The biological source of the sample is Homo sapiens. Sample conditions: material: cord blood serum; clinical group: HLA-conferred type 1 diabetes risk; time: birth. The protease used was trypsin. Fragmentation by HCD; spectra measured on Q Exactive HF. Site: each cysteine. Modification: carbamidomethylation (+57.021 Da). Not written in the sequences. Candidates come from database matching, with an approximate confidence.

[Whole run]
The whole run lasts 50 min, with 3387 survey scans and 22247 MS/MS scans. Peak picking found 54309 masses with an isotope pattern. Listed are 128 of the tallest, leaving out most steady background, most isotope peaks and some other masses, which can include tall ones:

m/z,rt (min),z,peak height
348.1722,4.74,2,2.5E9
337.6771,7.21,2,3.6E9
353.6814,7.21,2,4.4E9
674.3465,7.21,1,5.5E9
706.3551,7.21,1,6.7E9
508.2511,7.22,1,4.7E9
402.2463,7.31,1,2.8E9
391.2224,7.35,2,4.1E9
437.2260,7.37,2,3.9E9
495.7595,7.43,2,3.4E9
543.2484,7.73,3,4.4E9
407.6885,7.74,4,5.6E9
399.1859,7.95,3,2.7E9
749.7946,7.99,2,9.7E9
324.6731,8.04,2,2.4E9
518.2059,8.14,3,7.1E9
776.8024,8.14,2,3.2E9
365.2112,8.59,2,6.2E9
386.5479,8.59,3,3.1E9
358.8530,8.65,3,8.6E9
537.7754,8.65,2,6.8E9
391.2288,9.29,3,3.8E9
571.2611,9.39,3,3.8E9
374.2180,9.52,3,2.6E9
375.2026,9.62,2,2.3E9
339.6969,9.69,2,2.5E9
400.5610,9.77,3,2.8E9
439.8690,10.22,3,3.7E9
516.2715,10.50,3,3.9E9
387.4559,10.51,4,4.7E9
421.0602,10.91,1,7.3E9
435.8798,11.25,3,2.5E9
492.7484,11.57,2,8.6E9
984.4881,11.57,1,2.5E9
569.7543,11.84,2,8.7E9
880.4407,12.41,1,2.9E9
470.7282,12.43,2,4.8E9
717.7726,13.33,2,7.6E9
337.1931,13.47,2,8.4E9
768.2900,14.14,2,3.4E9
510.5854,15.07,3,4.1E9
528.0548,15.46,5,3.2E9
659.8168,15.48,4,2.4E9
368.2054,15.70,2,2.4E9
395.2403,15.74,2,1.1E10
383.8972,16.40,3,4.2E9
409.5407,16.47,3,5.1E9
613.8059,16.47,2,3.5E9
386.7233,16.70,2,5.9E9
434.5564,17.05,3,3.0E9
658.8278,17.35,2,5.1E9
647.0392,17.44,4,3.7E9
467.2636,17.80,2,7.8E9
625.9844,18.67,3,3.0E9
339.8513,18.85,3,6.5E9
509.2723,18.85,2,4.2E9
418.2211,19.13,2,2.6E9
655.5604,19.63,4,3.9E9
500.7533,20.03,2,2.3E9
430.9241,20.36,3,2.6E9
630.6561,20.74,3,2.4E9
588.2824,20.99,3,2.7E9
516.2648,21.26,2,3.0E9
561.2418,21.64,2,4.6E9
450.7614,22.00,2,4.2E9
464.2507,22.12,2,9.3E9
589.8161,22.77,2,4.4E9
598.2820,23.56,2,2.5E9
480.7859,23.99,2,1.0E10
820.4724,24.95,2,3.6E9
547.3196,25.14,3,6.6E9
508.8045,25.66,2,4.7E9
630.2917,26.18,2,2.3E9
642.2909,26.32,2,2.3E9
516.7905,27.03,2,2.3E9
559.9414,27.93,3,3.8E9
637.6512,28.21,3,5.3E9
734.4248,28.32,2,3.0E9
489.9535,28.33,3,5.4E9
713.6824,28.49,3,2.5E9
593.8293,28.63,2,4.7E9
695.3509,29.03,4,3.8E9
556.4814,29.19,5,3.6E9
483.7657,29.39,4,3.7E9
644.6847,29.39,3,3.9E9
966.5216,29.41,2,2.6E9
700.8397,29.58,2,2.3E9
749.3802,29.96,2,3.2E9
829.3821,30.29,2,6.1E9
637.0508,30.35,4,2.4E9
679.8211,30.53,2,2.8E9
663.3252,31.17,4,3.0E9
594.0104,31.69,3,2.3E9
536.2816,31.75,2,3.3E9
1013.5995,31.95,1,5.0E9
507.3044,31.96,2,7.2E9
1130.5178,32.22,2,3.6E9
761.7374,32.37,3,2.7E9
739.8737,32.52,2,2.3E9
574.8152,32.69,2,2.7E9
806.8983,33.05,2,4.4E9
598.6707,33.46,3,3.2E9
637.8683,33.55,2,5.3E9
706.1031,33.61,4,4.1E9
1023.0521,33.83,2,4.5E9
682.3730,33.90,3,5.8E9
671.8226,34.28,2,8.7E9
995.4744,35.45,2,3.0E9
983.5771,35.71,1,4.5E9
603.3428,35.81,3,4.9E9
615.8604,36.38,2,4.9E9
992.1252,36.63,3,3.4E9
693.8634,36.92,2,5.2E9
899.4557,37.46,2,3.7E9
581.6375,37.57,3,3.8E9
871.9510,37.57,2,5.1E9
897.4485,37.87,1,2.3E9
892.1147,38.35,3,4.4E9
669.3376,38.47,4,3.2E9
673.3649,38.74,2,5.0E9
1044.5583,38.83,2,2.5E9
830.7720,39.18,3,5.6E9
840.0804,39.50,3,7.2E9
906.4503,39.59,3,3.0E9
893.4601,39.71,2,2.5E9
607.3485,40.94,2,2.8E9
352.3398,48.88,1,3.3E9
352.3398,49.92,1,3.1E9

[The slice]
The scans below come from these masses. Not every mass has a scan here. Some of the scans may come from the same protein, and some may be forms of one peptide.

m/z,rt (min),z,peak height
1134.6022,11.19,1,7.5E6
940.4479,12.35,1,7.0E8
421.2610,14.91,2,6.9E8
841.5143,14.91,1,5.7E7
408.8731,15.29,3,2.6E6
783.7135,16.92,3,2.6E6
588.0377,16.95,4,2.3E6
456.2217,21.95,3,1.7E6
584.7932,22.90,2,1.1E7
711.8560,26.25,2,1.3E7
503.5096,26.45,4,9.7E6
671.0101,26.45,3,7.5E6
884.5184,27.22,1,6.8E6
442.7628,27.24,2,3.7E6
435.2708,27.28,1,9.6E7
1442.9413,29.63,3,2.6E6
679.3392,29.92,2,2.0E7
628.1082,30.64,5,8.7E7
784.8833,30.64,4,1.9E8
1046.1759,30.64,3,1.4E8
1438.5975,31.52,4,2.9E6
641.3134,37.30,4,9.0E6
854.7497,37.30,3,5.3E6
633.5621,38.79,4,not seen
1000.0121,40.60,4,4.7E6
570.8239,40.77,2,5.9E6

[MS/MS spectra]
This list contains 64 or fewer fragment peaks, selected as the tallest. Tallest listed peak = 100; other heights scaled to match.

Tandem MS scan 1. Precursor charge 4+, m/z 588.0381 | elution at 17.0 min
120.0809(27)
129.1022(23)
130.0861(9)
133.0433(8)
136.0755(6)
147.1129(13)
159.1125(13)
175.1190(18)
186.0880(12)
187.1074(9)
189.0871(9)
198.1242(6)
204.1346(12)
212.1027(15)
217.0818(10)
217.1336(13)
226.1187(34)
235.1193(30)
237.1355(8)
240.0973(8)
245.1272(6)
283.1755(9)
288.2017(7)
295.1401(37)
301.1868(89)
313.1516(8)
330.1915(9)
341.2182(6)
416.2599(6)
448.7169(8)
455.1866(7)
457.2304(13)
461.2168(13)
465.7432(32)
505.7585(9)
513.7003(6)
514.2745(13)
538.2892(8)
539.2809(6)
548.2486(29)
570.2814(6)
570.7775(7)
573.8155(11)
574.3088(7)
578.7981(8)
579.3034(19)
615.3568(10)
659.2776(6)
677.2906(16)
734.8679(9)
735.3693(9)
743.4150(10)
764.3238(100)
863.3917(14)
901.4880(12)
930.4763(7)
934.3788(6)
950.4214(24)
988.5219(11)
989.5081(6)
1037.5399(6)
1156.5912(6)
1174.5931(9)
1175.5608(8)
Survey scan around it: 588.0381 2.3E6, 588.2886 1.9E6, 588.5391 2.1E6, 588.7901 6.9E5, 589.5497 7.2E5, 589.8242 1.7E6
Call: HPLKPDNQPFPQSVSESCPGK (prob. 99%)
Protein: Histidine-rich glycoprotein (HRG, P04196)
Ions assigned: 120.08 -> imm F, 129.10 -> y_1-H2O, 130.09 -> y_1-NH3, 133.04 -> imm C(cam), 147.11 -> y_1, 187.11 -> y_2-NH3, 189.09 -> SE-CO internal, 198.12 -> QP-CO internal, 204.13 -> y_2, 217.08 -> SE internal, 217.13 -> PF-CO internal, 226.12 -> QP internal, 235.12 -> b_2, 245.13 -> PF internal, 283.18 -> y_3-H2O, 295.14 -> PQS-H2O internal, 301.19 -> y_3, 313.15 -> PQS internal, 330.19 -> b_3-H2O, 455.19 -> PDNQ internal, 457.23 -> b_8-NH3²⁺, 461.22 -> y_4, 465.74 -> b_8²⁺, 505.76 -> b_9-NH3²⁺, 514.27 -> b_9²⁺, 548.25 -> y_5, 578.80 -> b_10-H2O²⁺, 659.28 -> y_6-H2O, 677.29 -> y_6, 734.87 -> b_13-H2O²⁺, 735.37 -> b_13-NH3²⁺, 764.32 -> y_7, 863.39 -> y_8, 930.48 -> b_8, 950.42 -> y_9, 1156.59 -> b_10-H2O, 1174.59 -> b_10

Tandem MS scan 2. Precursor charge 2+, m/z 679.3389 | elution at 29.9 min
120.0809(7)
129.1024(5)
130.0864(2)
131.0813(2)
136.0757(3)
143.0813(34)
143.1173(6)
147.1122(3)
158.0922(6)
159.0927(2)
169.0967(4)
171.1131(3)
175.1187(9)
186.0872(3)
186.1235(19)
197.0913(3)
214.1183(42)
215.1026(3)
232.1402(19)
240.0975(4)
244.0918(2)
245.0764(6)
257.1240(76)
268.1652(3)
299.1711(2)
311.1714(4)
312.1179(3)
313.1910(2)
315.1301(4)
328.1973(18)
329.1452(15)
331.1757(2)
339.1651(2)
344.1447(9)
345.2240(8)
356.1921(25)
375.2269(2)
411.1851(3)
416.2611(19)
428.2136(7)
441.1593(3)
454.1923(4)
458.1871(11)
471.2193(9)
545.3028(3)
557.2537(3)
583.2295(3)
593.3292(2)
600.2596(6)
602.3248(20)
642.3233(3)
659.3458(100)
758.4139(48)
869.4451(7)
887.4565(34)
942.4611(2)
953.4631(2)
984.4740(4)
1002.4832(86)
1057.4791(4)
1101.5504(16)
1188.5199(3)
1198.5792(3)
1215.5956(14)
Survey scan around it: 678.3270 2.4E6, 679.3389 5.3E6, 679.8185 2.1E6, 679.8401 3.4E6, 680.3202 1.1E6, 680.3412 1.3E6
Call: (+43.01)-VNVDEVGGEALGR (prob. 75%)
Protein: Hemoglobin subunit beta (HBB, P68871) (or a close relative), if the peptide is right
Ions assigned: 143.08 -> b_1, 143.12 -> LG-CO internal, 158.09 -> y_1-NH3, 171.11 -> LG internal, 175.12 -> y_1, 186.12 -> NV-CO internal, 214.12 -> NV internal, 215.10 -> VD internal, 232.14 -> y_2, 240.10 -> b_2-NH3, 244.09 -> GGE internal, 245.08 -> DE internal, 257.12 -> b_2, 315.13 -> GGEA internal, 328.20 -> a_3, 329.15 -> NVD internal, 339.17 -> b_3-NH3, 344.14 -> VDE internal, 345.22 -> y_3, 356.19 -> b_3, 416.26 -> y_4, 454.19 -> b_4-NH3, 458.19 -> NVDE internal, 471.22 -> b_4, 545.30 -> y_5, 583.23 -> b_5-NH3, 600.26 -> b_5, 602.32 -> y_6, 642.32 -> y_7-NH3, 659.35 -> y_7, 758.41 -> y_8, 869.45 -> y_9-H2O, 887.46 -> y_9, 984.47 -> y_10-H2O, 1002.48 -> y_10, 1101.55 -> y_11, 1215.60 -> y_12

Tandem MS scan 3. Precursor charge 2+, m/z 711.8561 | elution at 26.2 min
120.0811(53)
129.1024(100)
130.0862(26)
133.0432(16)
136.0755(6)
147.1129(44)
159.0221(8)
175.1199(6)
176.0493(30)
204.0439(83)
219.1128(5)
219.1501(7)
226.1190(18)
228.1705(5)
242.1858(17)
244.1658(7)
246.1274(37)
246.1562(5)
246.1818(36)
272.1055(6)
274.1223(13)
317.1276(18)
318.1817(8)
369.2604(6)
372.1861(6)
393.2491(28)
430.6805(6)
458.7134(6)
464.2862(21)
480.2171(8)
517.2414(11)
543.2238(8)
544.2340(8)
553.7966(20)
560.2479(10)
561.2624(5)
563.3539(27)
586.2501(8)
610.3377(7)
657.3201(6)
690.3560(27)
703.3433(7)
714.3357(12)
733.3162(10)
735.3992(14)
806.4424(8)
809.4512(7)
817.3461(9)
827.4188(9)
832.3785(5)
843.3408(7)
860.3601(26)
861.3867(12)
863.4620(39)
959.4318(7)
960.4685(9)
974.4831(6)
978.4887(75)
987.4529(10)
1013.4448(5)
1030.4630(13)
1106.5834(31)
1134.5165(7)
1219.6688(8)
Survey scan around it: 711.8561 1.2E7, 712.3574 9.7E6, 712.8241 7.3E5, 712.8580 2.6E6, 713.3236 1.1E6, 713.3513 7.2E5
Call: (+43.01)-CLKDGAGDVAFVK (prob. 90%)
Protein: Serotransferrin (TF, P02787)
Ions assigned: 120.08 -> imm F, 129.10 -> y_1-H2O, 130.09 -> y_1-NH3, 133.04 -> imm C(cam), 147.11 -> y_1, 176.05 -> a_1, 204.04 -> b_1, 219.11 -> AF internal, 228.17 -> y_2-H2O, 242.19 -> LK internal, 246.18 -> y_2, 317.13 -> b_2, 318.18 -> VAF internal, 372.19 -> KDGA internal, 393.25 -> y_3, 430.68 -> b_8²⁺, 464.29 -> y_4, 480.22 -> b_9²⁺, 543.22 -> b_4-NH3, 553.80 -> y_11²⁺, 560.25 -> b_4, 563.35 -> y_5, 610.34 -> y_12²⁺, 703.34 -> p-NH3²⁺, 735.40 -> y_7, 806.44 -> y_8, 860.36 -> b_8, 863.46 -> y_9, 959.43 -> b_9, 960.47 -> y_10-H2O, 978.49 -> y_10, 1013.44 -> b_10-NH3, 1030.46 -> b_10, 1106.58 -> y_11, 1219.67 -> y_12

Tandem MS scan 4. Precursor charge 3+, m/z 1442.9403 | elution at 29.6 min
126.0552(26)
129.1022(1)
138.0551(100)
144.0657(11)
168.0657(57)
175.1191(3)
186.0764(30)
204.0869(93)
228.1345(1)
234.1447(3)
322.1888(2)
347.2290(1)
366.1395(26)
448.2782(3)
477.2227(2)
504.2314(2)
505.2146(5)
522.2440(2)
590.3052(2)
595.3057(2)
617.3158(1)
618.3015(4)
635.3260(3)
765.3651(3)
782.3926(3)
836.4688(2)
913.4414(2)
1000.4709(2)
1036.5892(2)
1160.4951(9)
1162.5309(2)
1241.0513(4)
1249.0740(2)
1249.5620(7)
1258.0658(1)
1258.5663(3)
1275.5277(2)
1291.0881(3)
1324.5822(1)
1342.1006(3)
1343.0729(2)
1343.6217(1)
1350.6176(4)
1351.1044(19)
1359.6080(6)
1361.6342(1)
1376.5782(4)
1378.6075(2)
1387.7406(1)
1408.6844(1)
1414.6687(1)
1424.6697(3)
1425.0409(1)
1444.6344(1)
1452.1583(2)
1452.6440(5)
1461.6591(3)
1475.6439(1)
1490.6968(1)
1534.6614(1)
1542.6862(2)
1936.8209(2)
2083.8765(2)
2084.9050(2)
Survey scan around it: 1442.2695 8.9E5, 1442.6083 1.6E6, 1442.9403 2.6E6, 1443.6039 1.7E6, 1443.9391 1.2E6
Call: QQQHLFGSNVTDCSGNFCLFR plus an N-glycan near 1810 Da; its composition is open, taking the precursor as the M+2 isotope peak (prob. 90%)
Protein: Serotransferrin (TF, P02787)
Ions assigned: 138.06 -> HexNAc fragment, 144.07 -> HexNAc fragment, 168.07 -> HexNAc-2H2O, 175.12 -> y_1, 186.08 -> HexNAc-H2O, 204.09 -> HexNAc, 322.19 -> y_2, 366.14 -> HexHexNAc, 504.23 -> b_4-H2O, 505.21 -> b_4-NH3, 522.24 -> b_4, 595.31 -> y_4, 617.32 -> b_5-H2O, 618.30 -> b_5-NH3, 635.33 -> b_5, 765.37 -> b_6-NH3, 782.39 -> b_6, 913.44 -> y_7, 1000.47 -> y_8, 1160.50 -> y_9, 1258.07 -> Y0²⁺, 1258.57 -> Y0²⁺ isotope, 1275.53 -> y_10, 1359.61 -> Y1²⁺, 1376.58 -> y_11, 1475.64 -> y_12

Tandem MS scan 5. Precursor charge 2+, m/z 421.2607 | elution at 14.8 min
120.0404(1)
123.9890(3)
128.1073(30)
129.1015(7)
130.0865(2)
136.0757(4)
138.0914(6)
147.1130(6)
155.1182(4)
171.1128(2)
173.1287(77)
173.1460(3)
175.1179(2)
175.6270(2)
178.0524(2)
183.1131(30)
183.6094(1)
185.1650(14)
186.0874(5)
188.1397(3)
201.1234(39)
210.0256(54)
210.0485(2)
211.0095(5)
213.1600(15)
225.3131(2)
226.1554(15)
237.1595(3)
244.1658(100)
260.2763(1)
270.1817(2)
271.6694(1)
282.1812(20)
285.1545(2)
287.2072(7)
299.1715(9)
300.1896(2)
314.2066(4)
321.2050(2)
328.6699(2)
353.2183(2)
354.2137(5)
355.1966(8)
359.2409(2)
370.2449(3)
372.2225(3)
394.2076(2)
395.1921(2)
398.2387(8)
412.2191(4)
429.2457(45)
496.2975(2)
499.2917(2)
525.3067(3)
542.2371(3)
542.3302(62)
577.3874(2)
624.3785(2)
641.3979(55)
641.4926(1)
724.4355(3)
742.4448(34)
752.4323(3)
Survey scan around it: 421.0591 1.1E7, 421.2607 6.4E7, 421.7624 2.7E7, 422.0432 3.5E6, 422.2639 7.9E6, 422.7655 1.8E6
Call: VTVLGQPK (prob. 99%)
Protein: Immunoglobulin lambda-1 light chain (P0DOX8) (or a close relative)
Ions assigned: 129.10 -> y_1-H2O, 130.09 -> y_1-NH3, 147.11 -> y_1, 171.11 -> LG internal, 173.13 -> a_2, 183.11 -> b_2-H2O, 185.17 -> VL-CO internal, 186.09 -> GQ internal, 201.12 -> b_2, 213.16 -> VL internal, 226.16 -> y_2-H2O, 244.17 -> y_2, 270.18 -> VLG internal, 271.67 -> y_5²⁺, 282.18 -> b_3-H2O, 299.17 -> LGQ internal, 300.19 -> b_3, 314.21 -> TVL internal, 321.21 -> y_6²⁺, 354.21 -> y_3-H2O, 355.20 -> y_3-NH3, 372.22 -> y_3, 398.24 -> VLGQ internal, 412.22 -> y_4-NH3, 429.25 -> y_4, 525.31 -> y_5-NH3, 542.33 -> y_5, 641.40 -> y_6, 724.44 -> y_7-H2O, 742.44 -> y_7

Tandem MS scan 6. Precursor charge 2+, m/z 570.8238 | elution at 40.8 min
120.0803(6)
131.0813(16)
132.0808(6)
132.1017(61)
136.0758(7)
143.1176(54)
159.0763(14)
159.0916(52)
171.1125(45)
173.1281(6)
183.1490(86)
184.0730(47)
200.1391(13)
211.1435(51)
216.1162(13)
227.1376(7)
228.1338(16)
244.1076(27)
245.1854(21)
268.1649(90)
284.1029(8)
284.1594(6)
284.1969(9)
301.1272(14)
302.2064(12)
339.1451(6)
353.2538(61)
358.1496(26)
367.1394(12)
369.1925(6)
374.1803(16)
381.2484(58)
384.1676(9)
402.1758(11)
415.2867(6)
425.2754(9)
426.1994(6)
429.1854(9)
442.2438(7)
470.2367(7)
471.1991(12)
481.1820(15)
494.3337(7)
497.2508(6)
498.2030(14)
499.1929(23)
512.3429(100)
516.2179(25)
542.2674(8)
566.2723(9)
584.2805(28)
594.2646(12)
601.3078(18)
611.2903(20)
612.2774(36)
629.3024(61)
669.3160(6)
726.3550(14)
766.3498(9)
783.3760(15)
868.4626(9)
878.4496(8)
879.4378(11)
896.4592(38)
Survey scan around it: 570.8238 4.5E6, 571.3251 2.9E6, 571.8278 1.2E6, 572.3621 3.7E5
Call: SAGWNIPIGLL (prob. 99%)
Protein: Serotransferrin (TF, P02787)
Ions assigned: 131.08 -> a_2, 132.10 -> y_1, 159.08 -> b_2, 159.09 -> imm W, 245.19 -> y_2, 268.16 -> PIG internal, 284.20 -> y_3-H2O, 302.21 -> y_3, 358.15 -> GWN internal, 374.18 -> a_4, 381.25 -> IPIG internal, 384.17 -> b_4-H2O, 402.18 -> b_4, 415.29 -> y_4, 429.19 -> AGWN internal, 498.20 -> b_5-H2O, 499.19 -> b_5-NH3, 512.34 -> y_5, 516.22 -> b_5, 601.31 -> a_6, 611.29 -> b_6-H2O, 612.28 -> b_6-NH3, 629.30 -> b_6, 726.36 -> b_7, 868.46 -> a_9, 878.45 -> b_9-H2O, 879.44 -> b_9-NH3, 896.46 -> b_9

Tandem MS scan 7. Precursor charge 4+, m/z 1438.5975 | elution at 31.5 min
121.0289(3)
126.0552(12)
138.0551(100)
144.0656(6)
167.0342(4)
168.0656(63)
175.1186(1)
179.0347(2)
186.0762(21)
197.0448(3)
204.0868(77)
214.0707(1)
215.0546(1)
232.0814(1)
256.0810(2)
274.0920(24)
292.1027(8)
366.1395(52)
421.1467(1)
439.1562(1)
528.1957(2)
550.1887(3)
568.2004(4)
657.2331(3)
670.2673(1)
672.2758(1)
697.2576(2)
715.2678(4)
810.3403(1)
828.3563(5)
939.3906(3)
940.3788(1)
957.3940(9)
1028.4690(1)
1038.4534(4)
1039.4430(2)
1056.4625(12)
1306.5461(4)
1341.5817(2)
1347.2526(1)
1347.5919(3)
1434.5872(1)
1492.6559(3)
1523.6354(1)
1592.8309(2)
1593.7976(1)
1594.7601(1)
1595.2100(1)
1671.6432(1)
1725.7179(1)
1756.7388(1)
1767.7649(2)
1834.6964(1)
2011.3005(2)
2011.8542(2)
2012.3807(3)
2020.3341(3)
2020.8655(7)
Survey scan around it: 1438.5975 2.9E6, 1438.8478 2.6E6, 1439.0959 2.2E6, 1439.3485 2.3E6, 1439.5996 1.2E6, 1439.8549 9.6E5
Call: no peptide assigned

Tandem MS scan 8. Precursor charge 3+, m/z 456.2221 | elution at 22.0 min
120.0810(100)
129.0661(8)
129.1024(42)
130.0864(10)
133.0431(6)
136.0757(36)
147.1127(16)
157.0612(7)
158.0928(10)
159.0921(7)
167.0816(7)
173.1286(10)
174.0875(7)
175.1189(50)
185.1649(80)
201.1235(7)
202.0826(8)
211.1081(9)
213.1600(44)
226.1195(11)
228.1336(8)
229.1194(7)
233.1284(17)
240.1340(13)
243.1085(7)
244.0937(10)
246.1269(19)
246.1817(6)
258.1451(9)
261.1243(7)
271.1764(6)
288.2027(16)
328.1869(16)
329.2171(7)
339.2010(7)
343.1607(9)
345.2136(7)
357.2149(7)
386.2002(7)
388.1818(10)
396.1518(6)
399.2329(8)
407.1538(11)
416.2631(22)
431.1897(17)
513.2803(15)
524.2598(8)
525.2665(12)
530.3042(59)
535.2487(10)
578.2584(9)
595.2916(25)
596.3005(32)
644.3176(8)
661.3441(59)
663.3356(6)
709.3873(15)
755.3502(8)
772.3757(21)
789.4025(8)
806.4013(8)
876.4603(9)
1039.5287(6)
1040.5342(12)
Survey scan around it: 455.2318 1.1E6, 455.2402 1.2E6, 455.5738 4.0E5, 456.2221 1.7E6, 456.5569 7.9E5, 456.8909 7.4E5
Call: (+43.01)-KDSGFQMNQLR (prob. 25%)
Protein: Serotransferrin (TF, P02787), if the peptide is right
Ions assigned: 120.08 -> imm F, 158.09 -> y_1-NH3, 175.12 -> y_1, 271.18 -> y_2-NH3, 288.20 -> y_2, 399.23 -> y_3-NH3, 407.15 -> DSGF internal, 416.26 -> y_3, 431.19 -> b_4, 513.28 -> y_4-NH3, 530.30 -> y_4, 578.26 -> b_5, 644.32 -> y_5-NH3, 661.34 -> y_5, 772.38 -> y_6-NH3, 789.40 -> y_6

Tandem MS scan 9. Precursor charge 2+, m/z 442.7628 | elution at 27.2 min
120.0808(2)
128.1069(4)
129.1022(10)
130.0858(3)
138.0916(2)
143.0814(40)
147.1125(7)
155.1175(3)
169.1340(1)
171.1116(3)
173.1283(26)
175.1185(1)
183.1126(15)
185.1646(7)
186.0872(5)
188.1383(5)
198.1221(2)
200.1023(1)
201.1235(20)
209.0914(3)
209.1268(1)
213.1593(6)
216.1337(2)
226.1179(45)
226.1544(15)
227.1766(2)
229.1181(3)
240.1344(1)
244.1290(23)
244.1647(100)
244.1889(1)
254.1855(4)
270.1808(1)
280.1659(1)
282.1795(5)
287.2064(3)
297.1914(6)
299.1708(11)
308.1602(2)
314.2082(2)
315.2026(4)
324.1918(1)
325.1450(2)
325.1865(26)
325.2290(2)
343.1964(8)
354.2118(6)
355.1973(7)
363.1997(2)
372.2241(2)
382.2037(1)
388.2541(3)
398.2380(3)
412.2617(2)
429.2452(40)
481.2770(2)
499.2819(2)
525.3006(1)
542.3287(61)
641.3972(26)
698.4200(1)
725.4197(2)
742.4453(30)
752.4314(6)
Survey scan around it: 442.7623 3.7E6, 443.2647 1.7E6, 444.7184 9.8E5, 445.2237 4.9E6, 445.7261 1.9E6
Compared with scan 5, the neutral mass is about 43.00 Da heavier. Shared peaks include that scan's y_1, y_2, y_3, y_4, y_5, y_6 and y_7. Shifted by that mass: that scan's b_2 to 244.13, b_3 to 343.20.
Call: (+43.01)-VTVLGQPK (prob. 90%)
Protein: Immunoglobulin lambda-1 light chain (P0DOX8) (or a close relative)
Ions assigned: 129.10 -> y_1-H2O, 130.09 -> y_1-NH3, 143.08 -> b_1, 147.11 -> y_1, 171.11 -> LG internal, 173.13 -> TV-CO internal, 183.11 -> TV-H2O internal, 185.16 -> VL-CO internal, 186.09 -> GQ internal, 201.12 -> TV internal, 213.16 -> VL internal, 216.13 -> a_2, 226.12 -> b_2-H2O, 226.15 -> y_2-H2O, 244.13 -> b_2, 244.16 -> y_2, 270.18 -> VLG internal, 299.17 -> LGQ internal, 314.21 -> TVL internal, 315.20 -> a_3, 325.19 -> b_3-H2O, 343.20 -> b_3, 354.21 -> y_3-H2O, 355.20 -> y_3-NH3, 372.22 -> y_3, 398.24 -> VLGQ internal, 429.25 -> y_4, 525.30 -> y_5-NH3, 542.33 -> y_5, 641.40 -> y_6, 725.42 -> y_7-NH3, 742.45 -> y_7

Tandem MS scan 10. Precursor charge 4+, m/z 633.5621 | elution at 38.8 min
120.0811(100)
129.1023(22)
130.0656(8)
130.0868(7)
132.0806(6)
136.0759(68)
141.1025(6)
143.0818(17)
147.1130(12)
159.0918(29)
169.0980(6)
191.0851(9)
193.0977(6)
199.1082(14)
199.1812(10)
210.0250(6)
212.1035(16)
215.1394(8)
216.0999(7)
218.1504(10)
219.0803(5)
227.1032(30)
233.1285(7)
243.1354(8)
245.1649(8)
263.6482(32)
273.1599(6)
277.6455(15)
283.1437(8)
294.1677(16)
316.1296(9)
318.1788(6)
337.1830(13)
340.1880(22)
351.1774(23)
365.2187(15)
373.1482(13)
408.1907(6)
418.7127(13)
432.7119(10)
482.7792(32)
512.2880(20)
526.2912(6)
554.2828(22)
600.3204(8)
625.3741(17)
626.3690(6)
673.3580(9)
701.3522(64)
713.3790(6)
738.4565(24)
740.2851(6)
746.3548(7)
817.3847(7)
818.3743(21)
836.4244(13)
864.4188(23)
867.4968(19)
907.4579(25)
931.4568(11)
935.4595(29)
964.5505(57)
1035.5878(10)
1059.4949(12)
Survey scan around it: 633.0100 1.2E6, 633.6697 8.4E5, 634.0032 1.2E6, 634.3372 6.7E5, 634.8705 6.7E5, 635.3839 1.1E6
Call: SMGGKEDLIWELLNQAQ(+0.98)EHFGK (prob. 80%)
Protein: Serotransferrin (TF, P02787), if the peptide is right
Ions assigned: 120.08 -> imm F, 129.10 -> y_1-H2O, 130.09 -> y_1-NH3, 147.11 -> y_1, 159.09 -> imm W, 191.09 -> a_2, 219.08 -> b_2, 746.35 -> y_6, 817.38 -> y_7, 818.37 -> b_8, 931.46 -> b_9, 1059.49 -> y_9

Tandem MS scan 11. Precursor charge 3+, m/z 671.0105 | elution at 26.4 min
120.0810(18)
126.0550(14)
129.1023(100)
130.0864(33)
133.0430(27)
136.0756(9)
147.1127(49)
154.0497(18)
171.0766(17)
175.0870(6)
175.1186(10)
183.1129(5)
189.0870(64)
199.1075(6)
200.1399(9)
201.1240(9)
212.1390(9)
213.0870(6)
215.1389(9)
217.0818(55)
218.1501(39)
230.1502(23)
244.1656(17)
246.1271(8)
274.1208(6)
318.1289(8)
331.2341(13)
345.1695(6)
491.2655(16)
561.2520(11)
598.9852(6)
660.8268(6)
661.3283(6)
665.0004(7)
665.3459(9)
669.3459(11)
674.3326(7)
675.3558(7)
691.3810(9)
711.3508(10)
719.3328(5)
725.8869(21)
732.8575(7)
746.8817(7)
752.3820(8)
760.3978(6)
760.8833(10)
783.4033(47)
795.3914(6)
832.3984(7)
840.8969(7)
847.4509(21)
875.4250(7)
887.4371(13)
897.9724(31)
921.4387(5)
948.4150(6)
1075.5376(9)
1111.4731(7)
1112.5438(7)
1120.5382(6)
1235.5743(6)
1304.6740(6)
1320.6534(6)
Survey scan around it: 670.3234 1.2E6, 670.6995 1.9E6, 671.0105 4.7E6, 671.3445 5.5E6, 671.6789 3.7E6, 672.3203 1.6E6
Call: SETKDLLFRDDTVCLAK (prob. 99%)
Protein: Serotransferrin (TF, P02787)
Ions assigned: 120.08 -> imm F, 129.10 -> y_1-H2O, 130.09 -> y_1-NH3, 133.04 -> imm C(cam), 147.11 -> y_1, 189.09 -> a_2, 200.14 -> y_2-H2O, 201.12 -> y_2-NH3, 212.14 -> TK-H2O internal, 217.08 -> b_2, 218.15 -> y_2, 230.15 -> TK internal, 246.13 -> CL-CO internal, 274.12 -> CL internal, 318.13 -> b_3, 331.23 -> y_3, 491.27 -> y_4, 561.25 -> b_5, 598.99 -> y_15³⁺, 660.83 -> b_11²⁺, 661.33 -> b_11²⁺ isotope, 665.00 -> p-H2O³⁺, 669.35 -> y_11²⁺, 674.33 -> b_6, 691.38 -> y_6, 711.35 -> b_12²⁺, 725.89 -> y_12²⁺, 760.88 -> b_13²⁺, 783.40 -> y_13²⁺, 840.90 -> b_14²⁺, 847.45 -> y_14²⁺, 897.97 -> y_15²⁺, 921.44 -> y_8, 1320.65 -> b_11

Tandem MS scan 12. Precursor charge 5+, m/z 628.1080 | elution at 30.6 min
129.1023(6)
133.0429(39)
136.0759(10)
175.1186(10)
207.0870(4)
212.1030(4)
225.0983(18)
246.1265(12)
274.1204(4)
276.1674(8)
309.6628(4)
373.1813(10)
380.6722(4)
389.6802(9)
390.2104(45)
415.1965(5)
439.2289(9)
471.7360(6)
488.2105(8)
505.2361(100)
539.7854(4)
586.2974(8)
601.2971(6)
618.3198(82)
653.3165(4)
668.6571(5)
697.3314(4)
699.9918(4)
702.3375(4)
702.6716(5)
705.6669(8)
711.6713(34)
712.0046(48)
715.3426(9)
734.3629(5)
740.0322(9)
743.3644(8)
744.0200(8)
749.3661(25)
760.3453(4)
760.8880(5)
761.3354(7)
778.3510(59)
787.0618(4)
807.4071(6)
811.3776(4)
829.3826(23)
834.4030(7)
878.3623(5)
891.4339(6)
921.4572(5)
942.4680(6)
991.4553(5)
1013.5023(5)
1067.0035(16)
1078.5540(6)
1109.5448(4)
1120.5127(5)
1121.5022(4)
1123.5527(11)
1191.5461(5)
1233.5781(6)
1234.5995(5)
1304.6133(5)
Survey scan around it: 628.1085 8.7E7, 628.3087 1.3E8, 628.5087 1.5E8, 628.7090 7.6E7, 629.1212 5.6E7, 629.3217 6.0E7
Call: HSTIFENLANKADRDQYELLCLDNTR (prob. 99%)
Protein: Serotransferrin (TF, P02787)
Ions assigned: 133.04 -> imm C(cam), 136.08 -> imm Y, 175.12 -> y_1, 207.09 -> b_2-H2O, 225.10 -> b_2, 246.13 -> LC-CO internal, 274.12 -> LC internal, 276.17 -> y_2, 309.66 -> y_5²⁺, 373.18 -> y_3-NH3, 380.67 -> y_6-H2O²⁺, 389.68 -> y_6²⁺, 390.21 -> y_3, 415.20 -> b_7²⁺, 439.23 -> b_4, 471.74 -> b_8²⁺, 488.21 -> y_4-NH3, 505.24 -> y_4, 586.30 -> b_5, 601.30 -> y_5-NH3, 618.32 -> y_5, 668.66 -> b_17³⁺, 697.33 -> b_6-H2O, 711.67 -> b_18³⁺, 712.00 -> b_18³⁺ isotope, 715.34 -> b_6, 749.37 -> b_19³⁺, 760.35 -> y_6-H2O, 778.35 -> y_6, 787.06 -> b_20³⁺, 811.38 -> b_7-H2O, 829.38 -> b_7, 891.43 -> y_7, 942.47 -> b_8, 1013.50 -> b_9, 1067.00 -> b_18²⁺, 1109.54 -> b_10-H2O, 1123.55 -> b_19²⁺

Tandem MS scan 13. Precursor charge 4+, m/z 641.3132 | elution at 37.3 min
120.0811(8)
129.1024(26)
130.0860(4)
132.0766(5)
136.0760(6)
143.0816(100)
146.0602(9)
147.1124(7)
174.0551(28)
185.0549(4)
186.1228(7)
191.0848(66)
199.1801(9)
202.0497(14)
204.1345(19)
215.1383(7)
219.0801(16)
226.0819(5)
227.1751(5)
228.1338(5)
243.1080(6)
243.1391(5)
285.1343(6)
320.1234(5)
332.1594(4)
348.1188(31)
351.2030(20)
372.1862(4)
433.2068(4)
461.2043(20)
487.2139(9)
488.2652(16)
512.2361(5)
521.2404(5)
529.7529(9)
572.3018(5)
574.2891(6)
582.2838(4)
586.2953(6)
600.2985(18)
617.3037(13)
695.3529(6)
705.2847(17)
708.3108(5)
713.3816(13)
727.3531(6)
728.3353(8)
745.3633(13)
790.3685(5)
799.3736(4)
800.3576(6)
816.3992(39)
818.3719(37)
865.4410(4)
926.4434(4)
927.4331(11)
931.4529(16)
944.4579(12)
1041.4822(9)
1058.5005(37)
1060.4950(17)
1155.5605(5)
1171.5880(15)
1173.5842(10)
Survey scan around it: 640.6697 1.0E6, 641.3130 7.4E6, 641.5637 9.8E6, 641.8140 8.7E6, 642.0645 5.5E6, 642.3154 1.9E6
Call: SMGGKEDLIW(+31.99)ELLNQAQEHFGK (prob. 85%)
Protein: Serotransferrin (TF, P02787)
Ions assigned: 120.08 -> imm F, 129.10 -> y_1-H2O, 130.09 -> y_1-NH3, 147.11 -> y_1, 186.12 -> y_2-H2O, 191.08 -> a_2, 199.18 -> LI-CO internal, 204.13 -> y_2, 219.08 -> b_2, 227.18 -> LI internal, 228.13 -> LN internal, 243.11 -> NQ internal, 285.13 -> HF internal, 320.12 -> W(+31.99)E-CO internal, 332.16 -> IW(+31.99) internal, 348.12 -> W(+31.99)E internal, 351.20 -> y_3, 372.19 -> GGKE internal, 461.20 -> IW(+31.99)E internal, 488.27 -> y_4, 521.24 -> y_9-NH3²⁺, 529.75 -> y_9²⁺, 574.29 -> LIW(+31.99)E internal, 586.30 -> y_10²⁺, 617.30 -> y_5, 705.28 -> b_7, 727.35 -> y_6-H2O, 728.34 -> y_6-NH3, 745.36 -> y_6, 799.37 -> y_7-NH3, 800.36 -> b_8-H2O, 816.40 -> y_7, 818.37 -> b_8, 926.44 -> y_8-H2O, 927.43 -> y_8-NH3, 931.45 -> b_9, 944.46 -> y_8, 1041.48 -> y_9-NH3, 1058.50 -> y_9, 1171.59 -> y_10

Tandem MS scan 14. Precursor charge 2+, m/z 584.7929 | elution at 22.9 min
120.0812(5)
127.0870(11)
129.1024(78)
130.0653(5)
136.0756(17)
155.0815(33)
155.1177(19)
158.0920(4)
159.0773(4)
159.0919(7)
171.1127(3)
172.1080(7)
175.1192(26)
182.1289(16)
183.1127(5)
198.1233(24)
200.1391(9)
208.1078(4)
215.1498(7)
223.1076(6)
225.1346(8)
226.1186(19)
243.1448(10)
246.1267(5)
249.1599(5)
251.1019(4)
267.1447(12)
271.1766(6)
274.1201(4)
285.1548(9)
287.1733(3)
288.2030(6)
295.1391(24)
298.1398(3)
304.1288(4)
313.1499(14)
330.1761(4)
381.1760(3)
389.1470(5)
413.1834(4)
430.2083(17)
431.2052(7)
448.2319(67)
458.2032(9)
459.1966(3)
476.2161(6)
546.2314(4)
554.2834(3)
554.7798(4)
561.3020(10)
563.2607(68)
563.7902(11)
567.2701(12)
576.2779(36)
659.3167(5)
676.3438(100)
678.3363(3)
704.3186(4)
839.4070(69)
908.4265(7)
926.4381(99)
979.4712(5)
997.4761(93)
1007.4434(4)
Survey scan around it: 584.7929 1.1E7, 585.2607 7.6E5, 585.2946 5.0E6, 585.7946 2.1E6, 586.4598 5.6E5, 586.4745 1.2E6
Call: (+43.01)-KASYLDCIR (prob. 90%)
Protein: Serotransferrin (TF, P02787)
Ions assigned: 136.08 -> imm Y, 158.09 -> y_1-NH3, 159.08 -> AS internal, 172.11 -> b_1, 175.12 -> y_1, 215.15 -> a_2, 223.11 -> SY-CO internal, 225.13 -> b_2-H2O, 226.12 -> b_2-NH3, 243.14 -> b_2, 246.13 -> CI-CO internal, 251.10 -> SY internal, 271.18 -> y_2-NH3, 274.12 -> CI internal, 288.20 -> y_2, 313.15 -> b_3-NH3, 330.18 -> b_3, 389.15 -> LDC internal, 431.21 -> y_3-NH3, 448.23 -> y_3, 476.22 -> b_4-NH3, 546.23 -> y_4-NH3, 563.26 -> y_4, 576.28 -> p-NH3²⁺, 659.32 -> y_5-NH3, 676.34 -> y_5, 704.32 -> b_6-NH3, 839.41 -> y_6, 908.43 -> y_7-H2O, 926.44 -> y_7, 979.47 -> y_8-H2O, 997.48 -> y_8

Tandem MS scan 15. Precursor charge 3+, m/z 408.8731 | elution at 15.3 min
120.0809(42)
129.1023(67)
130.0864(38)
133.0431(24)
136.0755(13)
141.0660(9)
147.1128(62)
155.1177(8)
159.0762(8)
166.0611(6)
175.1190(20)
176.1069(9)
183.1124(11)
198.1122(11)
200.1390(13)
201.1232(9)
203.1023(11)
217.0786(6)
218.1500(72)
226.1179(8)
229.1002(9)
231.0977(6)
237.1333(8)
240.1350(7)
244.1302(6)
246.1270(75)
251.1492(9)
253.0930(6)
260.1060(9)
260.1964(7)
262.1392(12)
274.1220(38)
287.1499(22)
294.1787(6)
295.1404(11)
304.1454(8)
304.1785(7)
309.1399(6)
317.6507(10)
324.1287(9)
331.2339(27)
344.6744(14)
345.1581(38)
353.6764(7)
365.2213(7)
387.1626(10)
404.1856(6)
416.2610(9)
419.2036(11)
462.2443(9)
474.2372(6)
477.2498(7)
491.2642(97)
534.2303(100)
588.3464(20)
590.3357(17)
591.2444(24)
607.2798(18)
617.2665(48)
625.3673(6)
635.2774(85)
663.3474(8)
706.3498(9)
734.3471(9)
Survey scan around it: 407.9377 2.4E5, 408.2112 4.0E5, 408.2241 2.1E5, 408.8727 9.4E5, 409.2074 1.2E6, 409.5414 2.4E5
Relative to scan 11, this peptide measures about 786.41 Da lighter. The peaks in common include that scan's y_1, y_2, y_3 and y_4. Shifted by that mass: that scan's b_11 to 534.23 (b_4 here).
Call: FRDDTVCLAK (prob. 99%)
Protein: Serotransferrin (TF, P02787)
Ions assigned: 120.08 -> imm F, 129.10 -> y_1-H2O, 130.09 -> y_1-NH3, 133.04 -> imm C(cam), 147.11 -> y_1, 200.14 -> y_2-H2O, 201.12 -> y_2-NH3, 218.15 -> y_2, 246.13 -> CL-CO internal, 260.11 -> VC internal, 274.12 -> CL internal, 287.15 -> b_2-NH3, 304.18 -> b_2, 309.14 -> b_5-H2O²⁺, 331.23 -> y_3, 345.16 -> CLA internal, 387.16 -> RDD internal, 419.20 -> b_3, 474.24 -> y_4-NH3, 491.26 -> y_4, 534.23 -> b_4, 590.34 -> y_5, 607.28 -> a_5, 617.27 -> b_5-H2O, 635.28 -> b_5, 706.35 -> a_6, 734.35 -> b_6

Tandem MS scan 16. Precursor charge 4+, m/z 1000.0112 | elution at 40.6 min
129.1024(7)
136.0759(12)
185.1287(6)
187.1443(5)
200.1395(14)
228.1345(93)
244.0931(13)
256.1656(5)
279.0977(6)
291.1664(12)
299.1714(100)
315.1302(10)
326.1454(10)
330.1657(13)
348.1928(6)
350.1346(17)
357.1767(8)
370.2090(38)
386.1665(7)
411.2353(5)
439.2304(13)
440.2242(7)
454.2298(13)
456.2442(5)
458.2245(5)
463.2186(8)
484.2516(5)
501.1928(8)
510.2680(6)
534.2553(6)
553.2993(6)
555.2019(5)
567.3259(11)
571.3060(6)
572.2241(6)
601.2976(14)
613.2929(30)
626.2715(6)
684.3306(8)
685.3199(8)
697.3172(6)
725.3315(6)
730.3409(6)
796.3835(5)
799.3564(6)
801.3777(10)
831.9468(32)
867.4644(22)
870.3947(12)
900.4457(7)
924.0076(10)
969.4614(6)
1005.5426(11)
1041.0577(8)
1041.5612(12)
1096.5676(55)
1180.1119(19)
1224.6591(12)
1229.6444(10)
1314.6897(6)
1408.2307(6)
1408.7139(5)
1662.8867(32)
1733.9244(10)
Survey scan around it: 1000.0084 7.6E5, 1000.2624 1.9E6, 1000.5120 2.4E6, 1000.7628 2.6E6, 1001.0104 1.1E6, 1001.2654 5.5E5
Call: (+43.01)-AIAANEADAVTLDAGLVYDAYLAPNNLKPVVAEFYGSK (prob. 90%)
Protein: Serotransferrin (TF, P02787)
Ions assigned: 129.10 -> y_1-H2O, 136.08 -> imm Y, 185.13 -> IA internal, 200.14 -> a_2, 228.13 -> b_2, 244.09 -> NE internal, 256.17 -> IAA internal, 279.10 -> YD internal, 291.17 -> y_3, 299.17 -> b_3, 315.13 -> ANE internal, 326.15 -> PNN internal, 330.17 -> TLD internal, 348.19 -> AYL internal, 350.13 -> YDA internal, 357.18 -> ADAV internal, 370.21 -> b_4, 386.17 -> AANE internal, 439.23 -> PNNL internal, 454.23 -> y_4, 463.22 -> DAYL internal, 484.25 -> b_5, 567.33 -> PNNLK internal, 601.30 -> y_5, 613.29 -> b_6, 684.33 -> b_7, 730.34 -> y_6, 799.36 -> b_8, 801.38 -> y_7, 831.95 -> y_15²⁺, 867.46 -> y_16²⁺, 870.39 -> b_9, 900.45 -> y_8, 924.01 -> y_17²⁺, 969.46 -> b_10, 1005.54 -> y_18²⁺, 1041.06 -> y_19²⁺, 1041.56 -> y_19²⁺ isotope, 1096.57 -> y_10, 1180.11 -> y_21²⁺, 1224.66 -> y_11, 1229.64 -> y_22²⁺, 1314.69 -> y_24²⁺, 1662.89 -> y_15, 1733.92 -> y_16

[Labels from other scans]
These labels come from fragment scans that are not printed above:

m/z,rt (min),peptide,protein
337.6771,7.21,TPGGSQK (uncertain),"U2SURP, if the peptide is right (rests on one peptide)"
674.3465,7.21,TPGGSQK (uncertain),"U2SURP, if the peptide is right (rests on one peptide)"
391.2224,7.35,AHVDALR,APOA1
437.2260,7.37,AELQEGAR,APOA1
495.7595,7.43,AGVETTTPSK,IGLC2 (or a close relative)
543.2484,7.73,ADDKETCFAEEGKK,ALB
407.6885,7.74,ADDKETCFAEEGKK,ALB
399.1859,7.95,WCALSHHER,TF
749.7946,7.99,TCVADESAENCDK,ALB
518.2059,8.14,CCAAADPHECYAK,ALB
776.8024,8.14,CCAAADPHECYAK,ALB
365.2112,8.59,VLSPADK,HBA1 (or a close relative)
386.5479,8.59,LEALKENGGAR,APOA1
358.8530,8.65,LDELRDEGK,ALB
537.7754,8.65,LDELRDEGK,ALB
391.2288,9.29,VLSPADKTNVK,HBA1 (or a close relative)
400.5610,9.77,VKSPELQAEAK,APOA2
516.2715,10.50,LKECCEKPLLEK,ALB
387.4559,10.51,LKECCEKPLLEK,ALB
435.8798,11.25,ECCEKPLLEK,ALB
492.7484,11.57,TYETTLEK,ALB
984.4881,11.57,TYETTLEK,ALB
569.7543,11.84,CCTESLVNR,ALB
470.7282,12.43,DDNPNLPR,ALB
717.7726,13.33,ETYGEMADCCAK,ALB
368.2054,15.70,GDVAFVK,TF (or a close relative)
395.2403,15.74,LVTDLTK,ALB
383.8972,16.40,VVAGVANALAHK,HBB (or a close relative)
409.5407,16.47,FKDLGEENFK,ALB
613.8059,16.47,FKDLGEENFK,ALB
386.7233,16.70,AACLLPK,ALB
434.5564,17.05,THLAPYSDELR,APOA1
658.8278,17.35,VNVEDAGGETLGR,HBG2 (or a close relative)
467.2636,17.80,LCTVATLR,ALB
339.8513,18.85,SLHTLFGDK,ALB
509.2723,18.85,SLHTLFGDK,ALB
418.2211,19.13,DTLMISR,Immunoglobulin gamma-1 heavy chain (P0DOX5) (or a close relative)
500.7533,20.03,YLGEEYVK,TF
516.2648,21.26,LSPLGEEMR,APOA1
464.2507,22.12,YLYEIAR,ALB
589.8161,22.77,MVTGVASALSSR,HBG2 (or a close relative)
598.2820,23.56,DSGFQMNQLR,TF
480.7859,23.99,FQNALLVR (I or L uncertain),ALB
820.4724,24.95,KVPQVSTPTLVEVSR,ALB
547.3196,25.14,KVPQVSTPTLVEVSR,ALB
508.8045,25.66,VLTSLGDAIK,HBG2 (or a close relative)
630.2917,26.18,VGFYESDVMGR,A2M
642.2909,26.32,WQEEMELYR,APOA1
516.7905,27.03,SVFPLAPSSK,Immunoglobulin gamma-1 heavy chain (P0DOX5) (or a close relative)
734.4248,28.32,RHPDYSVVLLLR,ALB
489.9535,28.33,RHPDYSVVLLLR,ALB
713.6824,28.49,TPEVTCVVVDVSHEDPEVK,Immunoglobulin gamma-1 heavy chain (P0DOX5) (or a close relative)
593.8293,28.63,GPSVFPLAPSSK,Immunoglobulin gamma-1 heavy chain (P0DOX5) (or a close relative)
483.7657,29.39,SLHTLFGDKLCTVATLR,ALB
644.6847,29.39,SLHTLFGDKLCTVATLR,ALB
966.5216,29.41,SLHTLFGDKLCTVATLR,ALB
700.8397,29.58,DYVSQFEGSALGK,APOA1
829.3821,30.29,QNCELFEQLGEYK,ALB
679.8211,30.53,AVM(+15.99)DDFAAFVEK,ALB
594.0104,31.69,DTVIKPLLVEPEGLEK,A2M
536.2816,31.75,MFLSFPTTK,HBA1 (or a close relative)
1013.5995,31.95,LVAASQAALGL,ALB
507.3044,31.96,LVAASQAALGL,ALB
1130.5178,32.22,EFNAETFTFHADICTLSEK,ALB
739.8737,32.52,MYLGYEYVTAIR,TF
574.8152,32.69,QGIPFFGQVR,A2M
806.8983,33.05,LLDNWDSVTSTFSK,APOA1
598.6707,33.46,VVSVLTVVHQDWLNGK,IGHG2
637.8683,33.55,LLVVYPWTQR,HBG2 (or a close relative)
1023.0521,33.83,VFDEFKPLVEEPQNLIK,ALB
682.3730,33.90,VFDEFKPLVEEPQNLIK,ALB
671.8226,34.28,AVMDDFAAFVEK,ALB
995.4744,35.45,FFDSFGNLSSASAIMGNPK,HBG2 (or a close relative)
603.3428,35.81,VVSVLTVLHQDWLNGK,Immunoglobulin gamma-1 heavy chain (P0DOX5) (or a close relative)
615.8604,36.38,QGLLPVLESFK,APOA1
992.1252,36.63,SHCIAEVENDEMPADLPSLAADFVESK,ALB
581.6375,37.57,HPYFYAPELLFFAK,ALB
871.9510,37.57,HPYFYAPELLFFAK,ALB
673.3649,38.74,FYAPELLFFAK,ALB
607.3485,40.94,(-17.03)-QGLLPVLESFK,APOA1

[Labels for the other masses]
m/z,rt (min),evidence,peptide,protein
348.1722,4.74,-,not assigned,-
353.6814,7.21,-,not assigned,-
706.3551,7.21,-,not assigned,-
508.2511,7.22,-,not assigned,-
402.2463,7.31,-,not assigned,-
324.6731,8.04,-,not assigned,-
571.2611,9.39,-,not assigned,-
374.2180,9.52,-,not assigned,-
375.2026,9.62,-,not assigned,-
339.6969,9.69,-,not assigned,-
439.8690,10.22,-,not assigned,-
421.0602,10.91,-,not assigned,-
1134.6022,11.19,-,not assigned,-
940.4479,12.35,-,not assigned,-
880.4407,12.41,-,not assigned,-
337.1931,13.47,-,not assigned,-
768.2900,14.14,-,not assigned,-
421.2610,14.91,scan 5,VTVLGQPK,Immunoglobulin lambda-1 light chain (P0DOX8) (or a close relative)
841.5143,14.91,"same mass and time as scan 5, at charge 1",VTVLGQPK,Immunoglobulin lambda-1 light chain (P0DOX8) (or a close relative)
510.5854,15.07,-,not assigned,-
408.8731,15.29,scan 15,FRDDTVCLAK,TF
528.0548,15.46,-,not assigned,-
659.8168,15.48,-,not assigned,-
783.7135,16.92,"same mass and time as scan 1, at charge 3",HPLKPDNQPFPQSVSESCPGK,HRG
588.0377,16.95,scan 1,HPLKPDNQPFPQSVSESCPGK,HRG
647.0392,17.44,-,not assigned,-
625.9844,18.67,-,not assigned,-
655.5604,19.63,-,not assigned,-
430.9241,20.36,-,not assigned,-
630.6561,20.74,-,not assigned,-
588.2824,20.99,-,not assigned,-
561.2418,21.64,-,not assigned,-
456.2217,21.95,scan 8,(+43.01)-KDSGFQMNQLR (only a guess),"TF, if the peptide is right"
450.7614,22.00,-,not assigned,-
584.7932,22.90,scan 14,(+43.01)-KASYLDCIR,TF
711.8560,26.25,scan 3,(+43.01)-CLKDGAGDVAFVK,TF
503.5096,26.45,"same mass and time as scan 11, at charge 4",SETKDLLFRDDTVCLAK,TF
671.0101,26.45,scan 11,SETKDLLFRDDTVCLAK,TF
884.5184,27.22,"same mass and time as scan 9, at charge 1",(+43.01)-VTVLGQPK,Immunoglobulin lambda-1 light chain (P0DOX8) (or a close relative)
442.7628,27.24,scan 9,(+43.01)-VTVLGQPK,Immunoglobulin lambda-1 light chain (P0DOX8) (or a close relative)
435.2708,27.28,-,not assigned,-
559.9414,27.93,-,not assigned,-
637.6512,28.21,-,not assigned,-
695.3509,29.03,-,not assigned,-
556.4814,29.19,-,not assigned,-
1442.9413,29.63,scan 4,"QQQHLFGSNVTDCSGNFCLFR with an N-glycan of about 1810 Da, composition not settled, taking the precursor as the M+2 isotope peak",TF
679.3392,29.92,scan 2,(+43.01)-VNVDEVGGEALGR (uncertain),"HBB (or a close relative), if the peptide is right"
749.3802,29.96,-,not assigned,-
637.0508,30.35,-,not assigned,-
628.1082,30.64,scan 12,HSTIFENLANKADRDQYELLCLDNTR,TF
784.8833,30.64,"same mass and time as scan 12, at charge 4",HSTIFENLANKADRDQYELLCLDNTR,TF
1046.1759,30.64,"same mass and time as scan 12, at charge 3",HSTIFENLANKADRDQYELLCLDNTR,TF
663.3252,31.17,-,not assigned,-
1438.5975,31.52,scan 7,not assigned,-
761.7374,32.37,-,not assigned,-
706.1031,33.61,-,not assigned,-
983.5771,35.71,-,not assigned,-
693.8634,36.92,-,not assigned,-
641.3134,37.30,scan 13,SMGGKEDLIW(+31.99)ELLNQAQEHFGK,TF
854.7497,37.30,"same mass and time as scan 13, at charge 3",SMGGKEDLIW(+31.99)ELLNQAQEHFGK,TF
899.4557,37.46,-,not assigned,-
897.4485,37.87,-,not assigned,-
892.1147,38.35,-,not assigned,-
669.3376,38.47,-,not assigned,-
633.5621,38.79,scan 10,SMGGKEDLIWELLNQAQ(+0.98)EHFGK (uncertain),"TF, if the peptide is right"
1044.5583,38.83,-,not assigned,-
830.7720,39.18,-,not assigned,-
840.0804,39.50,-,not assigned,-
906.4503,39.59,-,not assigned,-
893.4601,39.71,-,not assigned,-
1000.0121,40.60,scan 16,(+43.01)-AIAANEADAVTLDAGLVYDAYLAPNNLKPVVAEFYGSK,TF
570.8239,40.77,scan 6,SAGWNIPIGLL,TF
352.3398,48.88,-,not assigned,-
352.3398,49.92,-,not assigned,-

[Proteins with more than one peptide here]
- Scans 3, 4, 6, 11, 12, 13, 14, 15 and 16: 9 peptides of Serotransferrin (TF, P02787). These scans cover residues 61-107, 144-154, 213-251, 274-295 and 622-659 of its 698 residues. Scans 8 and 10 may belong here too.